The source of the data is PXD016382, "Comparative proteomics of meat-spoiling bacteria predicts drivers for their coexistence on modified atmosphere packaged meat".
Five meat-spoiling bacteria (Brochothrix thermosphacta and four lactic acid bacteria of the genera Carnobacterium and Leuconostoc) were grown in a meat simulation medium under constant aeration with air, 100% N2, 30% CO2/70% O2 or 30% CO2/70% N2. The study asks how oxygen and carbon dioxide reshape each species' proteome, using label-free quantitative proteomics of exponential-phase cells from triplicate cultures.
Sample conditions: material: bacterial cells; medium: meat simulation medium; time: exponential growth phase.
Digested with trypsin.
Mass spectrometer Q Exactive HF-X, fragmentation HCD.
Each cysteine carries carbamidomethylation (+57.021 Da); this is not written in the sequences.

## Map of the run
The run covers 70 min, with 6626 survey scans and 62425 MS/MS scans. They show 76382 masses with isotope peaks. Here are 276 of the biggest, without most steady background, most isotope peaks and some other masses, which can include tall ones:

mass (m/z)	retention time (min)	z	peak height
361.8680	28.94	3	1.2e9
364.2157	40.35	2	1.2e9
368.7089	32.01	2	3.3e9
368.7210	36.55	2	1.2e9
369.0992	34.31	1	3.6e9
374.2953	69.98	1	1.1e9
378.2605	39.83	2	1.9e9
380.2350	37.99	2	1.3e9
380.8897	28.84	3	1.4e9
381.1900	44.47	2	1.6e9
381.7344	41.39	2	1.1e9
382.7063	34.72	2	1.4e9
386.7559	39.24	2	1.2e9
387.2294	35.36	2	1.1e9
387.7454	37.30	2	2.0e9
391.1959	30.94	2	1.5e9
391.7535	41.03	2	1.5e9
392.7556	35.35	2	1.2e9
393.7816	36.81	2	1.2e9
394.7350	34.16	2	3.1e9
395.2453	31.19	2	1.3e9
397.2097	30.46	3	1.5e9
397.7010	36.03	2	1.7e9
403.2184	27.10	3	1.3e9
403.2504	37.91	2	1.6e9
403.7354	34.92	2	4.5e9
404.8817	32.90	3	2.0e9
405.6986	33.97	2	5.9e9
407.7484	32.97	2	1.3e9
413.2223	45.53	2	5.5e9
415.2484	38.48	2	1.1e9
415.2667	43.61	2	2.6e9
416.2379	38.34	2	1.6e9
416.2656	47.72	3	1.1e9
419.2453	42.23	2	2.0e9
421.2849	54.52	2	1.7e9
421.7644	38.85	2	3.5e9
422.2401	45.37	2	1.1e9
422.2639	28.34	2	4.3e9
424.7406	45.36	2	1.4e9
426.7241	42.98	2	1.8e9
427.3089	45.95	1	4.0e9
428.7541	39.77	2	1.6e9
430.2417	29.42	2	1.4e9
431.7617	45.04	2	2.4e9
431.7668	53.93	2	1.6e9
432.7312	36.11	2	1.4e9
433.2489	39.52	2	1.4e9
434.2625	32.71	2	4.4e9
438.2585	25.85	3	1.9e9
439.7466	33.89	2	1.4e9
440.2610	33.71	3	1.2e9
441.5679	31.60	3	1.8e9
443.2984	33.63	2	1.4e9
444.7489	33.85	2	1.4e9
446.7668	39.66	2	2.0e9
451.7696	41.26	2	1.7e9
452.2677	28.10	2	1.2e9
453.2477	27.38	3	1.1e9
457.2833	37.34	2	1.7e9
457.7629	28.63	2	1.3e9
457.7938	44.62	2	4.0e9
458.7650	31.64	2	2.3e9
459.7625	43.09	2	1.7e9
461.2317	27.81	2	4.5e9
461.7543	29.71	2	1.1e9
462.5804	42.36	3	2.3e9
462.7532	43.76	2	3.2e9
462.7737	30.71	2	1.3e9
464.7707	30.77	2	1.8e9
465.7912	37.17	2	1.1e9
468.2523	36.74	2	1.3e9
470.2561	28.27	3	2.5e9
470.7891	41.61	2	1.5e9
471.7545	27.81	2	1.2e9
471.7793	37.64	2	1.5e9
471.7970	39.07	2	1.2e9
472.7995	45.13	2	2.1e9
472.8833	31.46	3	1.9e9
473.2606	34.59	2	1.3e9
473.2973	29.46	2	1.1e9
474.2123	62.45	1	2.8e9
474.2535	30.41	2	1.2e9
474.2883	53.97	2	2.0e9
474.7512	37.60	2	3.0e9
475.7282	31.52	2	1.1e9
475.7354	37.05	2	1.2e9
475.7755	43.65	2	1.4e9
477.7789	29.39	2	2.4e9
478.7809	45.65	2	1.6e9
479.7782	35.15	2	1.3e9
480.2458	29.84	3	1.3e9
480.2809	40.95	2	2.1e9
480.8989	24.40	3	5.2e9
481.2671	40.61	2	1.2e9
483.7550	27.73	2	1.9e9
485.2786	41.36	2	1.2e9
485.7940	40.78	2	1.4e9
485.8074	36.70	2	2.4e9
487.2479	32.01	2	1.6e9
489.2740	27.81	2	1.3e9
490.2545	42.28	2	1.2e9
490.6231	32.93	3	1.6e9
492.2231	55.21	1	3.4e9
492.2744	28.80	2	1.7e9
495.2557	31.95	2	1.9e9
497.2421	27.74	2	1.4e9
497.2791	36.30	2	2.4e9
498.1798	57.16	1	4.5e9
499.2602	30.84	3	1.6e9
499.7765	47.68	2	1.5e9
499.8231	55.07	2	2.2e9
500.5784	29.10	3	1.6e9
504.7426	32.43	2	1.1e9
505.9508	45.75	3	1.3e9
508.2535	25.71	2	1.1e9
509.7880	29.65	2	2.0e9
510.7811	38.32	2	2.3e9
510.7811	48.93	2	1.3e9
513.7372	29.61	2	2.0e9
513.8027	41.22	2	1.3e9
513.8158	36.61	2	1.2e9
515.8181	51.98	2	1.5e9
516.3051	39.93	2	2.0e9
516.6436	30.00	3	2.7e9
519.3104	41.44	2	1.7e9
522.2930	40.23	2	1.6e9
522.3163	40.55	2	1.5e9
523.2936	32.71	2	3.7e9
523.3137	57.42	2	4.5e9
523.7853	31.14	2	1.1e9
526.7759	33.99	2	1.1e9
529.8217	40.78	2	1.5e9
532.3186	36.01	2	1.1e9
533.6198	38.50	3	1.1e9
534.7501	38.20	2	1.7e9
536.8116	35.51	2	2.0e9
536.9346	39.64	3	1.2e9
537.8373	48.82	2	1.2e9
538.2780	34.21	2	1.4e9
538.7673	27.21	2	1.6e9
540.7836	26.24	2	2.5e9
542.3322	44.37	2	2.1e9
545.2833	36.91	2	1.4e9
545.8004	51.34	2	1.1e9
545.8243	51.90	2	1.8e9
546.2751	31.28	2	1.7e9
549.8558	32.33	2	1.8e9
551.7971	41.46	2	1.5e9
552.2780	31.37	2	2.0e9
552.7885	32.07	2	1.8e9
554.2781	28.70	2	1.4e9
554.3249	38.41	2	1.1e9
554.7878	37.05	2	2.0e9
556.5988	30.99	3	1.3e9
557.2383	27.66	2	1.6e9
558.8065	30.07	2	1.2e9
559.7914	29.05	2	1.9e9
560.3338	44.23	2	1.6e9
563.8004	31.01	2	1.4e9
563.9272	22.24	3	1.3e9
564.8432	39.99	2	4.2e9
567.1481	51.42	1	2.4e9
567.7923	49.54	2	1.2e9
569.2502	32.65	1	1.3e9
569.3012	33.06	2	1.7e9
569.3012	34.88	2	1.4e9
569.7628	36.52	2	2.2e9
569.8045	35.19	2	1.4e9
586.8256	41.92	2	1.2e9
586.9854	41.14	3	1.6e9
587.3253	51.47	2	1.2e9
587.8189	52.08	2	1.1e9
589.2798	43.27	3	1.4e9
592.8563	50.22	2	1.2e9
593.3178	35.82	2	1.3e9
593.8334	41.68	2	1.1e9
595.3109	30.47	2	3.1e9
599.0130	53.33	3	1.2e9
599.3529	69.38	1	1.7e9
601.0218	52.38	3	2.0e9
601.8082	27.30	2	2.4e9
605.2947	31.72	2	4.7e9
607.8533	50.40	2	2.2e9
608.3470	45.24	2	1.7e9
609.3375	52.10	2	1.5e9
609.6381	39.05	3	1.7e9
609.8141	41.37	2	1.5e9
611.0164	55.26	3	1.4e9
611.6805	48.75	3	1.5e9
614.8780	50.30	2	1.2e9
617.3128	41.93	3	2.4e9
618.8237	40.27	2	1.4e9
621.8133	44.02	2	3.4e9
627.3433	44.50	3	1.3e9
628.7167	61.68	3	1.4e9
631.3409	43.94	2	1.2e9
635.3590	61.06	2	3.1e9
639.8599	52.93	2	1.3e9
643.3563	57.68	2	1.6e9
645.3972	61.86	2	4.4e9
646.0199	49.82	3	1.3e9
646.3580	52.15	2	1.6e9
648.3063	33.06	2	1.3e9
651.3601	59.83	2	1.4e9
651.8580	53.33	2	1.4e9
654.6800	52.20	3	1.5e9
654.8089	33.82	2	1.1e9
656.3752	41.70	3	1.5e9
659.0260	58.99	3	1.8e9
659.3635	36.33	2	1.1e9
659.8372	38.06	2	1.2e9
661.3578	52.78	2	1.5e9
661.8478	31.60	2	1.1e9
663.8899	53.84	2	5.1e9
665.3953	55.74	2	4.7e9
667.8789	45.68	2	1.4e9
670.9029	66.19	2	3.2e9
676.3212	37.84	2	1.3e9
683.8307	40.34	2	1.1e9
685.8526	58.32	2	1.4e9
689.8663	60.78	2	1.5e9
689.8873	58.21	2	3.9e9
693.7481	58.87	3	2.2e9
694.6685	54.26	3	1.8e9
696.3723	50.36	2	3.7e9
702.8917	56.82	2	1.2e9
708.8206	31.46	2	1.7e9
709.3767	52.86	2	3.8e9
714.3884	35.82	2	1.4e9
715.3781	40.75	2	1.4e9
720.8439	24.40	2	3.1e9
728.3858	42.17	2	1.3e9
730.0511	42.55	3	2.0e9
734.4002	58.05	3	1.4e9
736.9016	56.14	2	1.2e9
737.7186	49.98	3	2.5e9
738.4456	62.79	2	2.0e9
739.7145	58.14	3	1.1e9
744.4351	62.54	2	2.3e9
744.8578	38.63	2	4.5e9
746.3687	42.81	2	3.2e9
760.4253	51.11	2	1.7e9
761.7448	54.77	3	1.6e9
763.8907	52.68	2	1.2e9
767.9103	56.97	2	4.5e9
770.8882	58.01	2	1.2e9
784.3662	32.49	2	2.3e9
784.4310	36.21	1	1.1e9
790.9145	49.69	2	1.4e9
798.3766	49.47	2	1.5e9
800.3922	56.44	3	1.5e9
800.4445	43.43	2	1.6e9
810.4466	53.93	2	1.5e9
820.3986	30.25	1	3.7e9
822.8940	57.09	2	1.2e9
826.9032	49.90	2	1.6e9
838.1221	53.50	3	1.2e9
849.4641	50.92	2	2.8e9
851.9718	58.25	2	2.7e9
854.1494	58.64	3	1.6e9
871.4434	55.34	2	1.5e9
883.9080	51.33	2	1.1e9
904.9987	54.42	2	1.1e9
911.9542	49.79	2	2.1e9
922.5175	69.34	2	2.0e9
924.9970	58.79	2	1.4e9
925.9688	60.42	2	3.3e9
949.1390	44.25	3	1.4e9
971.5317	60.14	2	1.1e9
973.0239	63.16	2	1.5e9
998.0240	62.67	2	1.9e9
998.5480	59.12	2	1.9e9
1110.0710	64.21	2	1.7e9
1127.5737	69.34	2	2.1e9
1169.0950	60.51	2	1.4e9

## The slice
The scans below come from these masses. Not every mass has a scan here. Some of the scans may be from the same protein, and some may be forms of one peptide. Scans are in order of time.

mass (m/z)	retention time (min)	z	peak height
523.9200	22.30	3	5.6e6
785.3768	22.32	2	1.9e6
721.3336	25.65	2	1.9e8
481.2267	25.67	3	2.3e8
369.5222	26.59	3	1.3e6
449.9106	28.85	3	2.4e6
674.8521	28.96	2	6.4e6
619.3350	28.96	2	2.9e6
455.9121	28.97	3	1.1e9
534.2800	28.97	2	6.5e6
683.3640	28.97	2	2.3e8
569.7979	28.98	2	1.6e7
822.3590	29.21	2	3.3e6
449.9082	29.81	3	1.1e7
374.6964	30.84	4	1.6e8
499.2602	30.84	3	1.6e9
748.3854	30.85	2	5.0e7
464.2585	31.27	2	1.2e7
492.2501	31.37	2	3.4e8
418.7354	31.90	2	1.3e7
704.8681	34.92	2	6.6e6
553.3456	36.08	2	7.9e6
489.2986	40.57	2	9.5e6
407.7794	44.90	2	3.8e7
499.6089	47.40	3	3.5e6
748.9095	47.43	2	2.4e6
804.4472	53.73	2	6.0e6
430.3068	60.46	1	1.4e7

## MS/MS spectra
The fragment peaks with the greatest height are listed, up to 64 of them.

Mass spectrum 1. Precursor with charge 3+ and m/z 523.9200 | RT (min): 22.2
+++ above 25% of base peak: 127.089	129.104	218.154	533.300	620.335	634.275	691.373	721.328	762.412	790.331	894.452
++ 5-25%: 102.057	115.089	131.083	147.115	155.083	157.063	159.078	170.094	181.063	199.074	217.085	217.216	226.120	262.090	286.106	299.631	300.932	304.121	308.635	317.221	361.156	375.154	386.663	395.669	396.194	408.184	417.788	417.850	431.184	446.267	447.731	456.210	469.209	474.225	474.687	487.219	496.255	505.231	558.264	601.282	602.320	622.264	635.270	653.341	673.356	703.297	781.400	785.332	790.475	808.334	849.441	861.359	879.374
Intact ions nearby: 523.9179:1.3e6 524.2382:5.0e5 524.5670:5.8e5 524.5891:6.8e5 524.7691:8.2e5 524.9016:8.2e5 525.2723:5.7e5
Putative peptide: KDSSSESSAASSEVAK
Posterior probability: 99%
Protein: Extracellular electron transfer flavoprotein PplA (pplA, A0AAW9K6Z1)
Fragment assignments: 691.373 = y7 | 620.335 = y6 | 762.412 = y8 | 790.331 = b8-H2O | 533.300 = y5 | 129.104 = y1-H2O | 634.275 = b6 | 721.328 = y15²⁺ | 218.154 = y2 | 102.057 = immonium E | 808.334 = b8 | 703.297 = b7-H2O | 879.374 = b9 | 673.356 = y7-H2O | 317.221 = y3 | 505.231 = b5 | 159.078 = int SA | 199.074 = int SE-H2O | 849.441 = y9 | 395.669 = b8-H2O²⁺ | 487.219 = b5-H2O | 431.184 = b9-H2O²⁺ | 131.083 = int SA-CO | 308.635 = b6-H2O²⁺ | 147.115 = y1 | 375.154 = int ESSA | 602.320 = y6-H2O | 446.267 = y4 | 217.085 = int SE | 361.156 = b7²⁺ | 226.120 = b2-H2O | 861.359 = b9-H2O

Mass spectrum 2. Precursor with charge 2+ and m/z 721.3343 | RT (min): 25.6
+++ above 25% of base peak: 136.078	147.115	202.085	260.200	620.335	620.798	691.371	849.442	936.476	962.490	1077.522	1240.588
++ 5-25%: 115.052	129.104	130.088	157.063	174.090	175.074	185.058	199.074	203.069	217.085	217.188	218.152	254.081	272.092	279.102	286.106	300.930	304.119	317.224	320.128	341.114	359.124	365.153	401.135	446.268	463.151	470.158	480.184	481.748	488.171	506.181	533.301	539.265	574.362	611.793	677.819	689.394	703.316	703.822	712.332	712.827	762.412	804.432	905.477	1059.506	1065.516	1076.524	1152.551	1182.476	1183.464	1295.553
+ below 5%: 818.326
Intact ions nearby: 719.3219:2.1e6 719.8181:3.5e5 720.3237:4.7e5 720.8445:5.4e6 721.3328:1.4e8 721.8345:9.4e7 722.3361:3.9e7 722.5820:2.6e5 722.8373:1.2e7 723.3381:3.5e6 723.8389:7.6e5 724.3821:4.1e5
Relative to scan 1, the neutral mass is about 128.08 Da lighter. Shared peaks include that scan's y2, y3, y4, y5, y6, y7, y8 and y9. Shifted by that mass: that scan's b6 to 506.181 (b5 here).
Putative peptide: DSSSESSAASSEVAK
Posterior probability: 90%
Protein: Extracellular electron transfer flavoprotein PplA (pplA, A0AAW9K6Z1)
Fragment assignments: 936.476 = y10 | 147.115 = y1 | 849.442 = y9 | 691.371 = y7 | 620.335 = y6 | 762.412 = y8 | 272.092 = b3-H2O | 446.268 = y4 | 203.069 = b2 | 129.104 = y1-H2O | 1065.516 = y11 | 175.074 = a2 | 359.124 = b4-H2O | 1152.551 = y12 | 185.058 = b2-H2O | 130.088 = y1-NH3 | 218.152 = y2 | 286.106 = int SSE-H2O | 488.171 = b5-H2O | 533.301 = y5 | 304.119 = int SSE | 317.224 = y3 | 1295.553 = b14 | 506.181 = b5

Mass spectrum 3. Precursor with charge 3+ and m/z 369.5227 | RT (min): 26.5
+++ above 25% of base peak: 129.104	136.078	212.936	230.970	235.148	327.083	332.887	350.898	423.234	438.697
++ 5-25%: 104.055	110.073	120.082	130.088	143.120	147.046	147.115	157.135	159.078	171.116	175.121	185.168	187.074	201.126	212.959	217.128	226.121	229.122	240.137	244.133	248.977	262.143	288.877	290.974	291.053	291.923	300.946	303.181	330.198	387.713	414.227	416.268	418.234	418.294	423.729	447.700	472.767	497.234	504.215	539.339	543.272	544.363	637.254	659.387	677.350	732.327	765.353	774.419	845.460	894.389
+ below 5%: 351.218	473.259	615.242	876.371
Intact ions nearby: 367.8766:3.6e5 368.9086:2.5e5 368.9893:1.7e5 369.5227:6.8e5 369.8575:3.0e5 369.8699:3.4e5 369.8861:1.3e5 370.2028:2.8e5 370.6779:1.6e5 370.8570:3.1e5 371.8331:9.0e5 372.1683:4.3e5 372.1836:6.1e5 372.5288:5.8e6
Putative peptide: LVEKDYD(-h2o)DK
Posterior probability: 55%
Next best: LVEKDYDD(-h2o)K 20%; LVEKD(-h2o)YDDK 15%
Protein: Extracellular electron transfer flavoprotein PplA (pplA, A0AAW9K6Z1)
Fragment assignments under the best match: 136.078 = immonium Y | 129.104 = y1-H2O | 438.697 = y7-H2O²⁺ | 262.143 = y2 | 765.353 = y6 | 147.115 = y1 | 185.168 = a2 | 497.234 = y8²⁺ | 637.254 = y5 | 130.088 = y1-NH3 | 244.133 = y2-H2O | 894.389 = y7 | 447.700 = y7²⁺ | 504.215 = y4-H2O

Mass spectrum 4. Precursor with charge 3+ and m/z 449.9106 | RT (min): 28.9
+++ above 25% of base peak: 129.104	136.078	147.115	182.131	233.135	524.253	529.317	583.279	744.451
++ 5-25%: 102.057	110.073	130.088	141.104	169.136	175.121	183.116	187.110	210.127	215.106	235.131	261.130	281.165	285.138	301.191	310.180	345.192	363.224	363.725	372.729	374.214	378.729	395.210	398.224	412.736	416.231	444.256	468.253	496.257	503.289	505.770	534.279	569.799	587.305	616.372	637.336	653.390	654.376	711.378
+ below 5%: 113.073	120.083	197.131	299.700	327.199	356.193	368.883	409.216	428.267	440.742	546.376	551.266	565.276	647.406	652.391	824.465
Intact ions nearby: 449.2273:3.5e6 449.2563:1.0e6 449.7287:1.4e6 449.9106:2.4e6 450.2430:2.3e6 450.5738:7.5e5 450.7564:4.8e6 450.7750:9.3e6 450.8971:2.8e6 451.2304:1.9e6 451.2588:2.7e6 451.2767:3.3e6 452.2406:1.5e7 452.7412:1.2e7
Putative peptide: none found

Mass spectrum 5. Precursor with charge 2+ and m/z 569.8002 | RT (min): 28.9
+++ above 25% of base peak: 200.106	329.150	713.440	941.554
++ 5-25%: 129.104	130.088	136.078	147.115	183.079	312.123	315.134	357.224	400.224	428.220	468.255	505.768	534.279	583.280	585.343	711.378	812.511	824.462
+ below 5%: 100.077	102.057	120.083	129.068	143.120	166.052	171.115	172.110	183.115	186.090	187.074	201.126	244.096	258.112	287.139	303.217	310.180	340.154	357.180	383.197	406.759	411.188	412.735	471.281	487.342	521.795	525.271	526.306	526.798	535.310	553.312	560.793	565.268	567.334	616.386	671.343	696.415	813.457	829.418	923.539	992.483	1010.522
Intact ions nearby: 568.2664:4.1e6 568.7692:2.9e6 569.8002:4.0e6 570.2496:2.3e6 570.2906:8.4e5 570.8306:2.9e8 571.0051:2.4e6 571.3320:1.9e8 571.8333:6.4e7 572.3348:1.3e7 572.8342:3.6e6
Putative peptide: AGGELKDGTYK
Posterior probability: 99%
Protein: Extracellular electron transfer flavoprotein PplA (pplA, A0AAW9K6Z1)
Fragment assignments: 534.279 = y10²⁺ | 147.115 = y1 | 129.104 = y1-H2O | 428.220 = b5 | 400.224 = a5 | 711.378 = y6 | 505.768 = y9²⁺ | 136.078 = immonium Y | 824.462 = y7 | 468.255 = y4 | 130.088 = y1-NH3 | 315.134 = b4 | 583.280 = y5 | 560.793 = precursor-H2O²⁺ | 186.090 = b3 | 310.180 = y2 | 357.180 = int GGEL | 129.068 = b2 | 244.096 = int GGE | 671.343 = b7 | 829.418 = b9 | 1010.522 = y9 | 287.139 = a4 | 992.483 = b10 | 565.268 = y5-H2O | 102.057 = immonium E | 412.735 = y7²⁺ | 525.271 = y10-H2O²⁺

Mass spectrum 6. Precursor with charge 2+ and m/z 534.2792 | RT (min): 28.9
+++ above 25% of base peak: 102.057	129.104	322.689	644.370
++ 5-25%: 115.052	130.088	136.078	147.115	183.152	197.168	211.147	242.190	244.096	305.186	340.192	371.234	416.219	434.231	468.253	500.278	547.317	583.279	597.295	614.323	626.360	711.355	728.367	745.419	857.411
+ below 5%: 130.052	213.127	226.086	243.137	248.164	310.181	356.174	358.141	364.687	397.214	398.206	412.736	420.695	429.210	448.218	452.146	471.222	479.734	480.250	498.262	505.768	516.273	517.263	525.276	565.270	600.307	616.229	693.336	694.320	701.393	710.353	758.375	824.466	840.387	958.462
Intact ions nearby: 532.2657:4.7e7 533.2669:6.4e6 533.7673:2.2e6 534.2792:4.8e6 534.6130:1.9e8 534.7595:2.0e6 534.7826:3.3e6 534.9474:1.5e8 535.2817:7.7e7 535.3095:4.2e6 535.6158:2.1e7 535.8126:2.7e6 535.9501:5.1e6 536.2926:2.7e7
Against scan 5, the neutral mass is about 71.04 Da lighter. The two peak together, so the shorter may have broken off the longer in the ion source. Shared peaks include that scan's y1, y2, y4, y5, y7, y7²⁺ and y9²⁺. Shifted by that mass: scan 5's b3 to 115.052 (b2 here), b4 to 244.096 (b3 here), b7 to 600.307 (b6 here), b9 to 758.375 (b8 here).
Putative peptide: GGELKDGTYK
Posterior probability: 99%
Protein: Extracellular electron transfer flavoprotein PplA (pplA, A0AAW9K6Z1)
Fragment assignments: 129.104 = y1-H2O | 102.057 = immonium E | 147.115 = y1 | 244.096 = b3 | 583.279 = y5 | 130.088 = y1-NH3 | 371.234 = int ELK | 468.253 = y4 | 136.078 = immonium Y | 115.052 = b2 | 525.276 = precursor-H2O²⁺ | 505.768 = y9²⁺ | 824.466 = y7 | 310.181 = y2 | 226.086 = b3-H2O | 412.736 = y7²⁺ | 600.307 = b6 | 758.375 = b8 | 565.270 = y5-H2O

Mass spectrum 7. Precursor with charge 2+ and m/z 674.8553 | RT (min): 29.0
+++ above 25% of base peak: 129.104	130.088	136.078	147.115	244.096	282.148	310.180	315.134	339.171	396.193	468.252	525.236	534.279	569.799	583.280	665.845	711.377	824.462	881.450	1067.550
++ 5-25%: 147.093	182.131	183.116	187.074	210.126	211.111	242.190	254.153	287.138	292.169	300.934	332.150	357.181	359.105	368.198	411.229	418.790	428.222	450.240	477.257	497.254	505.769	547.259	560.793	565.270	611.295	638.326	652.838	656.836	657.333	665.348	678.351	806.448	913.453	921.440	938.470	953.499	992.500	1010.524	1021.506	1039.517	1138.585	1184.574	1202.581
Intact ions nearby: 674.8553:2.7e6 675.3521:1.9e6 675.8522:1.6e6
Compared with scan 5, the neutral mass is about 210.11 Da heavier. The two peak together, so the shorter may have broken off the longer in the ion source. Recurring here: that scan's y2, y4, y5, y6, y7, y9, y9²⁺ and y10²⁺. Moved by the same mass: that scan's b2 to 339.171 (b4 here), b3 to 396.193 (b5 here), b4 to 525.236 (b6 here), b5 to 638.326 (b7 here), b7 to 881.450 (b9 here).
Putative peptide: (pyro)-QVAGGELKDGTYK
Posterior probability: 90%
Protein: Extracellular electron transfer flavoprotein PplA (pplA, A0AAW9K6Z1)
Fragment assignments: 569.799 = y11²⁺ | 534.279 = y10²⁺ | 147.115 = y1 | 468.252 = y4 | 665.845 = precursor-H2O²⁺ | 824.462 = y7 | 129.104 = y1-H2O | 525.236 = b6 | 136.078 = immonium Y | 711.377 = y6 | 396.193 = b5 | 310.180 = y2 | 583.280 = y5 | 282.148 = b3 | 881.450 = b9 | 339.171 = b4 | 130.088 = y1-NH3 | 315.134 = int AGGE | 1067.550 = y10 | 244.096 = int GGE | 183.116 = a2 | 505.769 = y9²⁺ | 1010.524 = y9 | 565.270 = y5-H2O | 1138.585 = y11 | 953.499 = y8 | 1039.517 = b11 | 368.198 = a5 | 187.074 = int GE | 1021.506 = b11-H2O | 560.793 = y11-H2O²⁺ | 638.326 = b7 | 450.240 = y4-H2O | 497.254 = y9-NH3²⁺ | 254.153 = a3 | 938.470 = b10 | 211.111 = b2 | 292.169 = y2-H2O | 1184.574 = b12-H2O | 806.448 = y7-H2O | 357.181 = int GGEL | 1202.581 = b12 | 411.229 = y3 | 477.257 = y8²⁺ | 242.190 = int LK | 921.440 = b10-NH3

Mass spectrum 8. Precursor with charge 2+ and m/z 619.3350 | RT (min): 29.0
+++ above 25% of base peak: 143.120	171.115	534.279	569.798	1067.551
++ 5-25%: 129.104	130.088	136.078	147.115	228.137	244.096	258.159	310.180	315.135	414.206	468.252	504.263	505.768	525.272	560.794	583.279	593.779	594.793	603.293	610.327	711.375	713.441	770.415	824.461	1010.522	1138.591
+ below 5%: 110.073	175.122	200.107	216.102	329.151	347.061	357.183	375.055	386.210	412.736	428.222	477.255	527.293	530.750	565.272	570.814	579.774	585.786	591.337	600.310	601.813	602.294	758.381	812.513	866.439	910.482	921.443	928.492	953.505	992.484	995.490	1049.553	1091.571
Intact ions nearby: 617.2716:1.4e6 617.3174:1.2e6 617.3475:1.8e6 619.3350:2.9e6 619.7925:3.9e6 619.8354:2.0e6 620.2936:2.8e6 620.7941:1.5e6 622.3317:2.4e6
Relative to scan 5, the neutral mass is about 99.07 Da heavier. Recurring here: that scan's y4, y5, y6, y7, y7²⁺, y9, y9²⁺ and y10²⁺. Shifted by that mass: that scan's b2 to 228.137 (b3 here), b4 to 414.206 (b5 here), b5 to 527.293 (b6 here), b7 to 770.415 (b8 here), b9 to 928.492 (b10 here).
Putative peptide: VAGGELKDGTYK
Posterior probability: 99%
Protein: Extracellular electron transfer flavoprotein PplA (pplA, A0AAW9K6Z1)
Fragment assignments: 569.798 = y11²⁺ | 534.279 = y10²⁺ | 1067.551 = y10 | 143.120 = a2 | 171.115 = b2 | 129.104 = y1-H2O | 147.115 = y1 | 824.461 = y7 | 468.252 = y4 | 711.375 = y6 | 1138.591 = y11 | 583.279 = y5 | 244.096 = int GGE | 136.078 = immonium Y | 610.327 = precursor-H2O²⁺ | 130.088 = y1-NH3 | 310.180 = y2 | 505.768 = y9²⁺ | 1010.522 = y9 | 315.135 = int AGGE | 560.794 = y11-H2O²⁺ | 228.137 = b3 | 770.415 = b8 | 525.272 = y10-H2O²⁺ | 414.206 = b5 | 928.492 = b10 | 953.505 = y8 | 565.272 = y5-H2O | 386.210 = a5 | 477.255 = y8²⁺ | 412.736 = y7²⁺ | 527.293 = b6 | 357.183 = int GGEL | 910.482 = b10-H2O

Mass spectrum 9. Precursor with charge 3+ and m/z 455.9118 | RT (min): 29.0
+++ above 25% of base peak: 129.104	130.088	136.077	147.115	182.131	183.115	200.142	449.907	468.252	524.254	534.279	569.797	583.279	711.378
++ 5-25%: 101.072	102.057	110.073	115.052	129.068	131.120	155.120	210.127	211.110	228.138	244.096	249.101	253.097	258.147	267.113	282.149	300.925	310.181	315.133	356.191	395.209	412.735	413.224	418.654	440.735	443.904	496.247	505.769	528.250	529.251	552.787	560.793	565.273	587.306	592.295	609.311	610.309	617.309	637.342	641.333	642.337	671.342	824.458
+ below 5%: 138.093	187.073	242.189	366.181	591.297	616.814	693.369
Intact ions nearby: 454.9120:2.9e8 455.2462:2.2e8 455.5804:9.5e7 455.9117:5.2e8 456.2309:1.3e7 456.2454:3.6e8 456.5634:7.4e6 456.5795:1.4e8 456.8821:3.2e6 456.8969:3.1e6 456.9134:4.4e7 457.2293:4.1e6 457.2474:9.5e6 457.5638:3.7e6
Compared with scan 7, the neutral mass is about 17.02 Da heavier. Shared peaks include scan 7's y2, y4, y5, y6, y7, y9²⁺, y10²⁺ and y11²⁺.
Putative peptide: QVAGGELKDGTYK
Posterior probability: 99%
Protein: Extracellular electron transfer flavoprotein PplA (pplA, A0AAW9K6Z1)
Fragment assignments: 569.797 = y11²⁺ | 534.279 = y10²⁺ | 129.104 = y1-H2O | 449.907 = precursor-H2O³⁺ | 583.279 = y5 | 147.115 = y1 | 524.254 = b6-H2O | 200.142 = a2 | 711.378 = y6 | 468.252 = y4 | 130.088 = y1-NH3 | 136.077 = immonium Y | 412.735 = y7²⁺ | 505.769 = y9²⁺ | 824.458 = y7 | 413.224 = b5 | 310.181 = y2 | 210.127 = b2-H2O | 315.133 = int AGGE | 637.342 = b7-H2O | 244.096 = int GGE | 565.273 = y5-H2O | 560.793 = y11-H2O²⁺ | 610.309 = b12²⁺ | 395.209 = b5-H2O | 211.110 = b2-NH3 | 101.072 = a1 | 129.068 = int AG | 282.149 = b3-NH3 | 102.057 = immonium E | 115.052 = int GG | 228.138 = b2 | 440.735 = b9-H2O²⁺ | 187.073 = int GE | 693.369 = y6-H2O | 242.189 = int LK

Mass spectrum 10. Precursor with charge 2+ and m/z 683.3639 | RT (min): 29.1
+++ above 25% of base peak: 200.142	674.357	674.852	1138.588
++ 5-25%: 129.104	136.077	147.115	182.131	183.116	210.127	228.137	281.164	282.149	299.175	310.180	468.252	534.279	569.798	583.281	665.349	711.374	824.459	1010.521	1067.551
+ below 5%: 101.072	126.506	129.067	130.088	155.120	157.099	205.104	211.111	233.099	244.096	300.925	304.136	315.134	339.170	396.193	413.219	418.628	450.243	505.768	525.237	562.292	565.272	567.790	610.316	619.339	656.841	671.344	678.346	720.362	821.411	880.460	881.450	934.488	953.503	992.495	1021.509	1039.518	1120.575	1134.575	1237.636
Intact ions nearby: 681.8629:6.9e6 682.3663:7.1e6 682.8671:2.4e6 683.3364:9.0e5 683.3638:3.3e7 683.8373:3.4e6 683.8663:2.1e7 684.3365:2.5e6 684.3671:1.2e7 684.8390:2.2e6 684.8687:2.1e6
Same neutral mass as scan 9, in a different charge state and at about the same time. Recurring here: that scan's y2, y4, y5, y6, y7, y9²⁺, y10²⁺ and y11²⁺.
Putative peptide: QVAGGELKDGTYK
Posterior probability: 99%
Protein: Extracellular electron transfer flavoprotein PplA (pplA, A0AAW9K6Z1)
Fragment assignments: 674.852 = precursor-NH3²⁺ | 674.357 = precursor-H2O²⁺ | 200.142 = a2 | 1138.588 = y11 | 228.137 = b2 | 569.798 = y11²⁺ | 1067.551 = y10 | 468.252 = y4 | 147.115 = y1 | 824.459 = y7 | 210.127 = b2-H2O | 711.374 = y6 | 583.281 = y5 | 310.180 = y2 | 534.279 = y10²⁺ | 129.104 = y1-H2O | 1010.521 = y9 | 299.175 = b3 | 282.149 = b3-NH3 | 281.164 = b3-H2O | 136.077 = immonium Y | 619.339 = y12²⁺ | 525.237 = b6-NH3 | 396.193 = b5-NH3 | 130.088 = y1-NH3 | 881.450 = b9-NH3 | 211.111 = b2-NH3 | 244.096 = int GGE | 339.170 = b4-NH3 | 315.134 = int AGGE | 565.272 = y5-H2O | 1120.575 = y11-H2O | 505.768 = y9²⁺ | 953.503 = y8 | 101.072 = a1 | 610.316 = b12²⁺ | 1039.518 = b11-NH3 | 880.460 = b9-H2O | 413.219 = b5 | 450.243 = y4-H2O | 129.067 = int AG

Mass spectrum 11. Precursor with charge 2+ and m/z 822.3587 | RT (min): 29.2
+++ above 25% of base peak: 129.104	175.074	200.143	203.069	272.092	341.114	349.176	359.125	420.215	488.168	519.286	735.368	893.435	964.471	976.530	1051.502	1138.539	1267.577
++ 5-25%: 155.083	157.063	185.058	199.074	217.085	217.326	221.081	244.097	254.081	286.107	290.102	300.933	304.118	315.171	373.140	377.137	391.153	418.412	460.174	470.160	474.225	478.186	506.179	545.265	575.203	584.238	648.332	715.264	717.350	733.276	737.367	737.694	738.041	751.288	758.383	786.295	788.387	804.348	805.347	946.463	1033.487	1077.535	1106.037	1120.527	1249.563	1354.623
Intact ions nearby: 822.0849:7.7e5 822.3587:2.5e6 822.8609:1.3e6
Compared with scan 2, this peptide measures about 202.05 Da heavier. Shared peaks include scan 2's b2 and b5. Shifted by that mass: that scan's y4 to 648.332 (y6 here), y7 to 893.435 (y9 here), y8 to 964.471 (y10 here), y9 to 1051.502 (y11 here), y10 to 1138.539 (y12 here).
Putative peptide: DSSSESSAASSEVAKDS
Posterior probability: 99%
Protein: Extracellular electron transfer flavoprotein PplA (pplA, A0AAW9K6Z1)
Fragment assignments: 1138.539 = y12 | 420.215 = y4 | 349.176 = y3 | 893.435 = y9 | 272.092 = b3-H2O | 1051.502 = y11 | 964.471 = y10 | 359.125 = b4-H2O | 200.143 = int AK | 488.168 = b5-H2O | 519.286 = y5 | 203.069 = b2 | 735.368 = y7 | 175.074 = a2 | 1267.577 = y13 | 286.107 = int SSE-H2O | 217.085 = int SE | 1033.487 = y11-H2O | 506.179 = b5 | 733.276 = b8-H2O | 1354.623 = y14 | 717.350 = y7-H2O | 946.463 = y10-H2O | 315.171 = int AKD | 304.118 = int SSE | 199.074 = int SE-H2O | 575.203 = b6-H2O | 648.332 = y6 | 290.102 = b3 | 751.288 = b8 | 185.058 = b2-H2O | 1249.563 = y13-H2O | 377.137 = b4 | 478.186 = a5 | 1120.527 = y12-H2O | 391.153 = int SSSE | 221.081 = y2 | 474.225 = y10-NH3²⁺

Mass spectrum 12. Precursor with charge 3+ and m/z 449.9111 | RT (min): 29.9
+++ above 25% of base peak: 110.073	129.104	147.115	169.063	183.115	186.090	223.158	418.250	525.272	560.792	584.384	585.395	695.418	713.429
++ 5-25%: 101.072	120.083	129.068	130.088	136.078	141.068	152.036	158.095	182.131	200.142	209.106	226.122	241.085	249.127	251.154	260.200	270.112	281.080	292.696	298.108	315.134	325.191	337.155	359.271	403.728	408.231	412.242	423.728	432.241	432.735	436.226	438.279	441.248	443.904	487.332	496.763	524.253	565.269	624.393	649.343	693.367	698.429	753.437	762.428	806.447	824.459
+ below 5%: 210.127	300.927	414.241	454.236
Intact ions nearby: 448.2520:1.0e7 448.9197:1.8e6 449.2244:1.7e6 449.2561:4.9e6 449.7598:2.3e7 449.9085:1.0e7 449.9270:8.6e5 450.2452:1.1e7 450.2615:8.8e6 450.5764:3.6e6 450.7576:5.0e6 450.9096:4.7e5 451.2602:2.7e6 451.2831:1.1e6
Putative peptide: QVAGGELKD(-h2o)GTYK
Posterior probability: 45%
Next best: QVAGGELKDGT(-h2o)YK 40%
Protein: Extracellular electron transfer flavoprotein PplA (pplA, A0AAW9K6Z1)
Fragment assignments under the best match: 186.090 = int AGG | 147.115 = y1 | 129.104 = y1-H2O | 560.792 = y11²⁺ | 525.272 = y10²⁺ | 443.904 = precursor-H2O³⁺ | 130.088 = y1-NH3 | 315.134 = int AGGE | 136.078 = immonium Y | 200.142 = a2 | 693.367 = y6 | 524.253 = b6-H2O | 565.269 = y5 | 496.763 = y9²⁺ | 403.728 = y7²⁺ | 806.447 = y7 | 101.072 = a1 | 210.127 = b2-H2O

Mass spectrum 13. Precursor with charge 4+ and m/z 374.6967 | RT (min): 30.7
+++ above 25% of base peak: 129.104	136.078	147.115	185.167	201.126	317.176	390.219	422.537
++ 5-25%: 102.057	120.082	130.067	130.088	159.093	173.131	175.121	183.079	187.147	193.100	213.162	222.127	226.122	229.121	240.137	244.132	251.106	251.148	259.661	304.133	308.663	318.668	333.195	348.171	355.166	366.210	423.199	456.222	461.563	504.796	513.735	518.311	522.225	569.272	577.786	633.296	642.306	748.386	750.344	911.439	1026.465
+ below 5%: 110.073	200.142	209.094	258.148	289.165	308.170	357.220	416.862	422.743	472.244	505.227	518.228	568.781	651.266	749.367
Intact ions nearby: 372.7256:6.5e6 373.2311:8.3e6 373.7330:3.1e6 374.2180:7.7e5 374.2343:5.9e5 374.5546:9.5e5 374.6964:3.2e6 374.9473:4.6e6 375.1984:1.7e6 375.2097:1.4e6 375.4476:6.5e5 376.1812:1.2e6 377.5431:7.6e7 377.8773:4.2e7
Putative peptide: LVEKDYDDKGWK
Posterior probability: 99%
Protein: Extracellular electron transfer flavoprotein PplA (pplA, A0AAW9K6Z1)
Fragment assignments: 129.104 = y1-H2O | 136.078 = immonium Y | 317.176 = y5²⁺ | 185.167 = a2 | 390.219 = y3 | 147.115 = y1 | 201.126 = int VE-CO | 130.088 = y1-NH3 | 240.137 = int EK-H2O | 577.786 = y9²⁺ | 461.563 = y11³⁺ | 456.222 = y7²⁺ | 633.296 = y10-H2O²⁺ | 1026.465 = y8 | 518.311 = y4 | 513.735 = y8²⁺ | 748.386 = precursor²⁺ | 642.306 = y10²⁺ | 259.661 = y4²⁺ | 229.121 = int VE | 251.148 = y4-NH3²⁺ | 213.162 = b2 | 569.272 = y9-NH3²⁺ | 911.439 = y7 | 333.195 = y2 | 159.093 = immonium W | 102.057 = immonium E | 244.132 = int KD | 522.225 = int KDYD | 308.663 = y5-NH3²⁺ | 357.220 = int VEK | 472.244 = int VEKD | 568.781 = y9-H2O²⁺ | 308.170 = y5-H2O²⁺ | 258.148 = int EK | 505.227 = y8-NH3²⁺

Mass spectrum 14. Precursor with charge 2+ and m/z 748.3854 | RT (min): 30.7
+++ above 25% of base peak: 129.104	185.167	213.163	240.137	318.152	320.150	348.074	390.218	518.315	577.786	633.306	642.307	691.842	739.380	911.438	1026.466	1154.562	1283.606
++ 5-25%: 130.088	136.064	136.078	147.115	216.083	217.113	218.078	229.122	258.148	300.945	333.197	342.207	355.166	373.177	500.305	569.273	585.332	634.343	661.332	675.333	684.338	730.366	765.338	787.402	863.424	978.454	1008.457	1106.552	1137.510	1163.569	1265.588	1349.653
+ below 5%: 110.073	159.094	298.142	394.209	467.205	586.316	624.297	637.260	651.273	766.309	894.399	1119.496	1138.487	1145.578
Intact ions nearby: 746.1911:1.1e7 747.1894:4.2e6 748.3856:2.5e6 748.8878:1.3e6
Same neutral mass as scan 13, in a different charge state and at about the same time. The peaks in common include scan 13's y1, y2, y3, y4, y7, y8, y9²⁺ and y10²⁺.
Putative peptide: LVEKDYDDKGWK
Posterior probability: 99%
Protein: Extracellular electron transfer flavoprotein PplA (pplA, A0AAW9K6Z1)
Fragment assignments: 185.167 = a2 | 213.163 = b2 | 1026.466 = y8 | 642.307 = y10²⁺ | 129.104 = y1-H2O | 240.137 = int EK-H2O | 633.306 = y10-H2O²⁺ | 518.315 = y4 | 1283.606 = y10 | 390.218 = y3 | 577.786 = y9²⁺ | 1154.562 = y9 | 739.380 = precursor-H2O²⁺ | 691.842 = y11²⁺ | 911.438 = y7 | 147.115 = y1 | 978.454 = b8 | 585.332 = b5 | 342.207 = b3 | 863.424 = b7 | 258.148 = int EK | 333.197 = y2 | 675.333 = b11²⁺ | 136.078 = immonium Y | 1265.588 = y10-H2O | 130.088 = y1-NH3 | 1008.457 = y8-H2O | 1106.552 = b9 | 373.177 = int EKD | 1349.653 = b11 | 569.273 = y9-NH3²⁺ | 1163.569 = b10 | 229.122 = int VE | 500.305 = y4-H2O | 355.166 = int EKD-H2O | 730.366 = y6-H2O | 159.094 = immonium W

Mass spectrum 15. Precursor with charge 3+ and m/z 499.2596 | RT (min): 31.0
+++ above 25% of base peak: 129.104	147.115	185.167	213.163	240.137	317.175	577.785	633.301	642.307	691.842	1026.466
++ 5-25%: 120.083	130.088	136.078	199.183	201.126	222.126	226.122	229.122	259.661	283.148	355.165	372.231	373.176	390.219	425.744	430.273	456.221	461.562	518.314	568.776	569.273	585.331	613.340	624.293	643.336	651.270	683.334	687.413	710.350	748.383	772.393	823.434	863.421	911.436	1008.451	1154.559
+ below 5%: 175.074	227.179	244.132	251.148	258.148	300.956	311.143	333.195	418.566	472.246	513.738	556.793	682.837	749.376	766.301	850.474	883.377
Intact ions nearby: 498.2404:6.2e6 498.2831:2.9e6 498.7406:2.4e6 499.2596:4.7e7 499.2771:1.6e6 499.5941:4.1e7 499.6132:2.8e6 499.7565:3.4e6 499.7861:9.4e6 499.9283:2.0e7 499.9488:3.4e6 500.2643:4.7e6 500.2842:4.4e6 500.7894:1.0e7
Same neutral mass as scan 14, at another charge and at about the same time. Recurring here: scan 14's y3, y4, y7, y8, y9, y9²⁺, y10²⁺ and y11²⁺.
Putative peptide: LVEKDYDDKGWK
Posterior probability: 99%
Protein: Extracellular electron transfer flavoprotein PplA (pplA, A0AAW9K6Z1)
Fragment assignments: 185.167 = a2 | 129.104 = y1-H2O | 633.301 = y10-H2O²⁺ | 642.307 = y10²⁺ | 691.842 = y11²⁺ | 317.175 = y5²⁺ | 240.137 = int EK-H2O | 147.115 = y1 | 577.785 = y9²⁺ | 1026.466 = y8 | 213.163 = b2 | 390.219 = y3 | 130.088 = y1-NH3 | 518.314 = y4 | 911.436 = y7 | 136.078 = immonium Y | 748.383 = precursor²⁺ | 201.126 = int VE-CO | 456.221 = y7²⁺ | 355.165 = int EKD-H2O | 863.421 = b7 | 585.331 = b5 | 569.273 = y9-NH3²⁺ | 461.562 = y11³⁺ | 373.176 = int EKD | 568.776 = y9-H2O²⁺ | 259.661 = y4²⁺ | 1008.451 = y8-H2O | 683.334 = y11-NH3²⁺ | 1154.559 = y9 | 229.122 = int VE | 258.148 = int EK | 472.246 = int VEKD | 333.195 = y2 | 513.738 = y8²⁺ | 251.148 = y4-NH3²⁺ | 244.132 = int KD | 682.837 = y11-H2O²⁺

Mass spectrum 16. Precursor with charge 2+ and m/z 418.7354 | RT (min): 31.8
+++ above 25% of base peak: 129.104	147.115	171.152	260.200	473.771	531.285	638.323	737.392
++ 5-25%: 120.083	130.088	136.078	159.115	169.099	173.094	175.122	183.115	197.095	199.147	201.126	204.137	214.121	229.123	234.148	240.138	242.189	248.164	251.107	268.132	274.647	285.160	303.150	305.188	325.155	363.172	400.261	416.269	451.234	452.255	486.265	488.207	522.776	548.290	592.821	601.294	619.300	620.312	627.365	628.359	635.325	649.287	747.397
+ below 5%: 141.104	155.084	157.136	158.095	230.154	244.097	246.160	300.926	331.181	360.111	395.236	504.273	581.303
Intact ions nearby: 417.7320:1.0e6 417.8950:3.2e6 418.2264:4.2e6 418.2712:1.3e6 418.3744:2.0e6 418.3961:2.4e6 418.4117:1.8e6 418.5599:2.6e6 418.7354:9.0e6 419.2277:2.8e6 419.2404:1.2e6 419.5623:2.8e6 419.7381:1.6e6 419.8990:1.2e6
Putative peptide: VVGEGFTK
Posterior probability: 99%
Protein: YitT family protein (RAK27_06710, A0AAW9K1I8)
Fragment assignments: 171.152 = a2 | 638.323 = y6 | 129.104 = y1-H2O | 147.115 = y1 | 737.392 = y7 | 199.147 = b2 | 248.164 = y2 | 452.255 = y4 | 130.088 = y1-NH3 | 120.083 = immonium F | 620.312 = y6-H2O | 244.097 = int GEG | 395.236 = y3 | 581.303 = y5 | 230.154 = y2-H2O

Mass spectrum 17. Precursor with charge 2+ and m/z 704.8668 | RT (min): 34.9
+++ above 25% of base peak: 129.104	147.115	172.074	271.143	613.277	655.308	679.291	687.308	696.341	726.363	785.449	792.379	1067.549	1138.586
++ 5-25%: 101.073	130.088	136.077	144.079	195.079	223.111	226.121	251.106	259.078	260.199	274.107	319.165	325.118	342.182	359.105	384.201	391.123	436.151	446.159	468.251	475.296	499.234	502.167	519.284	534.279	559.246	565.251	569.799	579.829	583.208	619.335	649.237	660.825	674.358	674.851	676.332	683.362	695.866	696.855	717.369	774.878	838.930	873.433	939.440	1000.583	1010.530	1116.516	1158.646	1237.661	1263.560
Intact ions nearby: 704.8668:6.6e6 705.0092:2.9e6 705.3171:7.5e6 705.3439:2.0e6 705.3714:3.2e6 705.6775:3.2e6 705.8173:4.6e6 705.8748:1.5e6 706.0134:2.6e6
Compared with scan 9, this peptide measures about 43.01 Da heavier. Recurring here: scan 9's y1, y4, y10²⁺ and y11²⁺. Moved by the same mass: scan 9's b2 to 271.143.
Putative peptide: (carb)-QVAGGELKDGTYK
Posterior probability: 90%
Protein: Extracellular electron transfer flavoprotein PplA (pplA, A0AAW9K6Z1)
Fragment assignments: 172.074 = b1 | 271.143 = b2 | 1138.586 = y11 | 129.104 = y1-H2O | 1067.549 = y10 | 147.115 = y1 | 101.073 = immonium Q | 569.799 = y11²⁺ | 274.107 = int DGT | 619.335 = y12²⁺ | 1237.661 = y12 | 136.077 = immonium Y | 130.088 = y1-NH3 | 144.079 = a1 | 468.251 = y4 | 342.182 = b3 | 534.279 = y10²⁺ | 695.866 = precursor-H2O²⁺ | 1010.530 = y9

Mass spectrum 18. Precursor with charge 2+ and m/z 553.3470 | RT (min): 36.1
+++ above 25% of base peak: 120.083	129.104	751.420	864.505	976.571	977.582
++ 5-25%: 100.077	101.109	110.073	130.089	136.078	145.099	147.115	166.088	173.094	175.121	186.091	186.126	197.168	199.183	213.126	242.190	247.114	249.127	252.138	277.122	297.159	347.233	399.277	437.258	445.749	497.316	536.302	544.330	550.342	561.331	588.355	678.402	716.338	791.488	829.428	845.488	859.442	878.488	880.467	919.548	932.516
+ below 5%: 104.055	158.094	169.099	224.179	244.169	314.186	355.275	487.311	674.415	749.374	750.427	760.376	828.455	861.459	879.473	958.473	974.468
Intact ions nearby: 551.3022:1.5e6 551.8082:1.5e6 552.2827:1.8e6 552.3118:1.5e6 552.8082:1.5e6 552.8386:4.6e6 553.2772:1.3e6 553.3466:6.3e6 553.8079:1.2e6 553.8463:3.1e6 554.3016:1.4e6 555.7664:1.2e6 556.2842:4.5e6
Putative peptide: KILYTVVNR
Posterior probability: 99%
Protein: YitT family protein (RAK27_06710, A0AAW9K1I8)
Fragment assignments: 864.505 = y7 | 751.420 = y6 | 175.121 = y1 | 588.355 = y5 | 136.078 = immonium Y | 101.109 = a1 | 242.190 = b2 | 224.179 = b2-H2O | 158.094 = y1-NH3 | 355.275 = b3
Further peaks fit a co-eluting peptide: ATSGNIDVTVK, 2+, precursor 552.81. Ions: 147.115 = y1 | 173.094 = b2 | 347.233 = y3 | 561.331 = y5 | 674.415 = y6 | 845.488 = y8 | 932.516 = y9

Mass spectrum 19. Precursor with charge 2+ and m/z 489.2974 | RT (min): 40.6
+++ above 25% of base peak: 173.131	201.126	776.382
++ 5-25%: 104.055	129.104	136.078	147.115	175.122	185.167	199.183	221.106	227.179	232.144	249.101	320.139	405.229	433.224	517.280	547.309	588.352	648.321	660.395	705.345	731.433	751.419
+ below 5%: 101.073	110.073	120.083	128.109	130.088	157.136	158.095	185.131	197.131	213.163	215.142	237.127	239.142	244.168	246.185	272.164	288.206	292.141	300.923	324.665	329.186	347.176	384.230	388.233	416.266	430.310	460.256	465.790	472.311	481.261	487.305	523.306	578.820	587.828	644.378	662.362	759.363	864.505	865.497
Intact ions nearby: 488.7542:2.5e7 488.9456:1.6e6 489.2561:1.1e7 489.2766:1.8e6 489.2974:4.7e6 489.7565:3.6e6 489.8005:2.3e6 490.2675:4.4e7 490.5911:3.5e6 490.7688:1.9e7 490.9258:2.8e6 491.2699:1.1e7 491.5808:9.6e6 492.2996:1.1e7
Compared with scan 18, this peptide measures about 128.10 Da lighter. The peaks in common include that scan's y1, y5, y6 and y7. Shifted by that mass: that scan's b3 to 227.179 (b2 here).
Putative peptide: ILYTVVNR
Posterior probability: 90%
Protein: YitT family protein (RAK27_06710, A0AAW9K1I8)
Fragment assignments: 751.419 = y6 | 199.183 = a2 | 588.352 = y5 | 175.122 = y1 | 136.078 = immonium Y | 227.179 = b2 | 487.305 = y4 | 864.505 = y7 | 388.233 = y3 | 158.095 = y1-NH3

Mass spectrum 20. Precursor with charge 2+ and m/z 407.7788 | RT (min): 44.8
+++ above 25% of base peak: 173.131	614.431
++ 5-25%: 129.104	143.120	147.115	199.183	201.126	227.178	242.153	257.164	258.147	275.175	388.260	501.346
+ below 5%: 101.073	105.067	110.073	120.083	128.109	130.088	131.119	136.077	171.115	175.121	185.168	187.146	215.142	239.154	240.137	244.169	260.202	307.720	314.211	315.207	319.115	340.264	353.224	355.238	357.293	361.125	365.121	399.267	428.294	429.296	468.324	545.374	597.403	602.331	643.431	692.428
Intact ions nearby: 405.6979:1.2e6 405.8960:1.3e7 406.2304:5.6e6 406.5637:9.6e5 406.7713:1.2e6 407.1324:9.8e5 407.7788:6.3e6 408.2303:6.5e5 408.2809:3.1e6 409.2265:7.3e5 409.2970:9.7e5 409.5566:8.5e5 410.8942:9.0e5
Putative peptide: SILLIQK
Posterior probability: 80%
Fragment assignments: 173.131 = a2 | 614.431 = y5 | 201.126 = b2 | 388.260 = y3 | 501.346 = y4 | 227.178 = int IL | 275.175 = y2 | 258.147 = y2-NH3 | 147.115 = y1 | 199.183 = int IL-CO | 129.104 = y1-H2O | 242.153 = int IQ | 257.164 = y2-H2O | 130.088 = y1-NH3 | 314.211 = b3 | 340.264 = int ILL | 355.238 = int LIQ | 468.324 = int LLIQ | 101.073 = immonium Q | 597.403 = y5-NH3 | 307.720 = y5²⁺ | 399.267 = precursor-NH3²⁺

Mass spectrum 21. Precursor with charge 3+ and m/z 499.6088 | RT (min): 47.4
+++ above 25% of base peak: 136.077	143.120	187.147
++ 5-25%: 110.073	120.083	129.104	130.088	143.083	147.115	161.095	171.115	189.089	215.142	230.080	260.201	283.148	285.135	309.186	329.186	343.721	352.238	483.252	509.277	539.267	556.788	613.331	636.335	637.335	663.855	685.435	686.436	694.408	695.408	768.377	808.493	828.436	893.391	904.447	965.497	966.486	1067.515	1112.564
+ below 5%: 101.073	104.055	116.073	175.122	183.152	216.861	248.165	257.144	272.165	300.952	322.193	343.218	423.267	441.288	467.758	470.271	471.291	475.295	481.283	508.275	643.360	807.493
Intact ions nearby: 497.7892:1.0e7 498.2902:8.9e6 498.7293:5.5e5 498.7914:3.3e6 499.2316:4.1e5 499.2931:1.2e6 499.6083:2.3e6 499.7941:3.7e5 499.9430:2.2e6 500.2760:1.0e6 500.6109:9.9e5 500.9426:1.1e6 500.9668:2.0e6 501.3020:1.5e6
Putative peptide: GITIFHGQGYYLK
Posterior probability: 99%
Protein: YitT family protein (RAK27_06710, A0AAW9K1I8)
Fragment assignments: 143.120 = a2 | 187.147 = int IT-CO | 136.077 = immonium Y | 120.083 = immonium F | 828.436 = y7 | 556.788 = y9²⁺ | 483.252 = y8²⁺ | 663.855 = y11²⁺ | 129.104 = y1-H2O | 171.115 = b2 | 147.115 = y1 | 215.142 = int IT | 110.073 = immonium H | 130.088 = y1-NH3 | 965.497 = y8 | 260.201 = y2 | 1112.564 = y9 | 613.331 = y10²⁺ | 423.267 = y3 | 475.295 = int ITIF | 643.360 = y5 | 101.073 = immonium Q | 272.165 = b3

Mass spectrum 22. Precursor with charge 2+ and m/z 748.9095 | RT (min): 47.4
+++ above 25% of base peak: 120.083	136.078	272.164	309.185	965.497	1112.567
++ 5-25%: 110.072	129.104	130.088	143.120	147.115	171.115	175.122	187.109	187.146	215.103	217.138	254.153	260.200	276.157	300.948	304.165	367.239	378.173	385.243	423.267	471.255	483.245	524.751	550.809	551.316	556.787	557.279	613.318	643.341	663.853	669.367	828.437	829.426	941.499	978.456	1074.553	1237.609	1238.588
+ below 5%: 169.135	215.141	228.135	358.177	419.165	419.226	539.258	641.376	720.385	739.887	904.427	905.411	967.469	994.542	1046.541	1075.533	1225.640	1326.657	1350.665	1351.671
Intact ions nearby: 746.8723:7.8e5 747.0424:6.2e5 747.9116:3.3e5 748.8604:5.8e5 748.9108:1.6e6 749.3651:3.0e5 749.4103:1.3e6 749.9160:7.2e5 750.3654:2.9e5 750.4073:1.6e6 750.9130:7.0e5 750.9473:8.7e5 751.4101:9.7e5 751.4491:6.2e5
The same neutral mass as scan 21, in a different charge state and at about the same time. The peaks in common include scan 21's y3, y7, y8, y8²⁺, y9, y9²⁺, y10²⁺ and y11²⁺.
Putative peptide: GITIFHGQGYYLK
Posterior probability: 99%
Protein: YitT family protein (RAK27_06710, A0AAW9K1I8)
Fragment assignments: 136.078 = immonium Y | 120.083 = immonium F | 272.164 = b3 | 1112.567 = y9 | 965.497 = y8 | 828.437 = y7 | 147.115 = y1 | 254.153 = b3-H2O | 129.104 = y1-H2O | 143.120 = a2 | 260.200 = y2 | 663.853 = y11²⁺ | 367.239 = b4-H2O | 1074.553 = b10 | 130.088 = y1-NH3 | 1237.609 = b11 | 171.115 = b2 | 556.787 = y9²⁺ | 423.267 = y3 | 187.146 = int IT-CO | 110.072 = immonium H | 483.245 = y8²⁺ | 613.318 = y10²⁺ | 385.243 = b4 | 669.367 = b6 | 643.341 = y5 | 215.141 = int IT | 419.226 = b8-NH3²⁺ | 739.887 = precursor-H2O²⁺ | 1225.640 = y10 | 720.385 = y12²⁺

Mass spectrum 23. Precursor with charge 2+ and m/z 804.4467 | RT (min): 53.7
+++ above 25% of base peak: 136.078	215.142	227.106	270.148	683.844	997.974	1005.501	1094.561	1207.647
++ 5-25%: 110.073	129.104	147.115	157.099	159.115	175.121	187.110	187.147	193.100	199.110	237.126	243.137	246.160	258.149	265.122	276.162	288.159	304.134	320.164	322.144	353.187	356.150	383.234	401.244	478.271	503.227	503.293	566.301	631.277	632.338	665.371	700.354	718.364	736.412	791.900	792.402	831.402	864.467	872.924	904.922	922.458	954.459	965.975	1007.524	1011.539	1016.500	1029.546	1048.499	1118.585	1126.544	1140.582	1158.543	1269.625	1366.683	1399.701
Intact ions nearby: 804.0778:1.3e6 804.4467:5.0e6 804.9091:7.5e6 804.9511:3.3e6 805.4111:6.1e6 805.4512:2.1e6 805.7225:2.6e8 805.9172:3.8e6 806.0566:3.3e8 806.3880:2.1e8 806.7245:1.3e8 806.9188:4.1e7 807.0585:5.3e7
Putative peptide: SVTIISDQYELIAR
Posterior probability: 99%
Protein: YitT family protein (RAK27_06710, A0AAW9K1I8)
Fragment assignments: 136.078 = immonium Y | 1094.561 = y9 | 270.148 = b3-H2O | 1207.647 = y10 | 288.159 = b3 | 383.234 = b4-H2O | 175.121 = y1 | 159.115 = a2 | 187.110 = b2 | 401.244 = b4 | 1007.524 = b9 | 246.160 = y2
Further peaks fit a co-eluting peptide: EIPEEFQAVYLDR, 2+, precursor 804.91. Ions: 243.137 = b2 | 566.301 = y4 | 665.371 = y5 | 736.412 = y6 | 864.467 = y7 | 1011.539 = y8 | 1140.582 = y9 | 1269.625 = y10 | 1366.683 = y11

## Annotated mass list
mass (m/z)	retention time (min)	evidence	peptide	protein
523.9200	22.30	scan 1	KDSSSESSAASSEVAK	pplA
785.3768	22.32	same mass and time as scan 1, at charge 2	KDSSSESSAASSEVAK	pplA
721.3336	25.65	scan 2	DSSSESSAASSEVAK	pplA
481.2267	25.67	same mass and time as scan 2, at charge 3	DSSSESSAASSEVAK	pplA
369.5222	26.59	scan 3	LVEKDYD(-h2o)DK (site uncertain)	pplA
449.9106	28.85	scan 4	unlabelled	-
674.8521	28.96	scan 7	(pyro)-QVAGGELKDGTYK	pplA
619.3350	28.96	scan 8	VAGGELKDGTYK	pplA
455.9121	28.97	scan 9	QVAGGELKDGTYK	pplA
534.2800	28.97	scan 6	GGELKDGTYK	pplA
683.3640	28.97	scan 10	QVAGGELKDGTYK	pplA
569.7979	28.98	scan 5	AGGELKDGTYK	pplA
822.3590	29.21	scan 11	DSSSESSAASSEVAKDS	pplA
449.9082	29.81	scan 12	QVAGGELKD(-h2o)GTYK (site uncertain)	pplA
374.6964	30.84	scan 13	LVEKDYDDKGWK	pplA
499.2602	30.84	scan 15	LVEKDYDDKGWK	pplA
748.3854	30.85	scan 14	LVEKDYDDKGWK	pplA
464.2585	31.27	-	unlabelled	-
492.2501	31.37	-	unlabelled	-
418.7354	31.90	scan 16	VVGEGFTK	YitT family protein (A0AAW9K1I8)
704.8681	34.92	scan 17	(carb)-QVAGGELKDGTYK	pplA
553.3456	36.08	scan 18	KILYTVVNR	YitT family protein (A0AAW9K1I8)
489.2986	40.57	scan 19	ILYTVVNR	YitT family protein (A0AAW9K1I8)
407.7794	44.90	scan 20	SILLIQK (uncertain)	-
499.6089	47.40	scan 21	GITIFHGQGYYLK	YitT family protein (A0AAW9K1I8)
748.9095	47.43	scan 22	GITIFHGQGYYLK	YitT family protein (A0AAW9K1I8)
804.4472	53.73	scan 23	SVTIISDQYELIAR	YitT family protein (A0AAW9K1I8)
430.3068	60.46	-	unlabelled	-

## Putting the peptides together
- Scans 1, 2, 3, 5, 6, 7, 8, 9, 10, 11, 12, 13, 14, 15 and 17: 9 peptides of Extracellular electron transfer flavoprotein PplA (pplA, A0AAW9K6Z1). These scans cover residues 30-47 and 58-82 of its 312 residues.
- Scans 16, 18, 19, 21, 22 and 23: 5 peptides of YitT family protein (RAK27_06710, A0AAW9K1I8). These scans cover residues 196-209, 218-230, 234-242 and 269-276 of its 281 residues.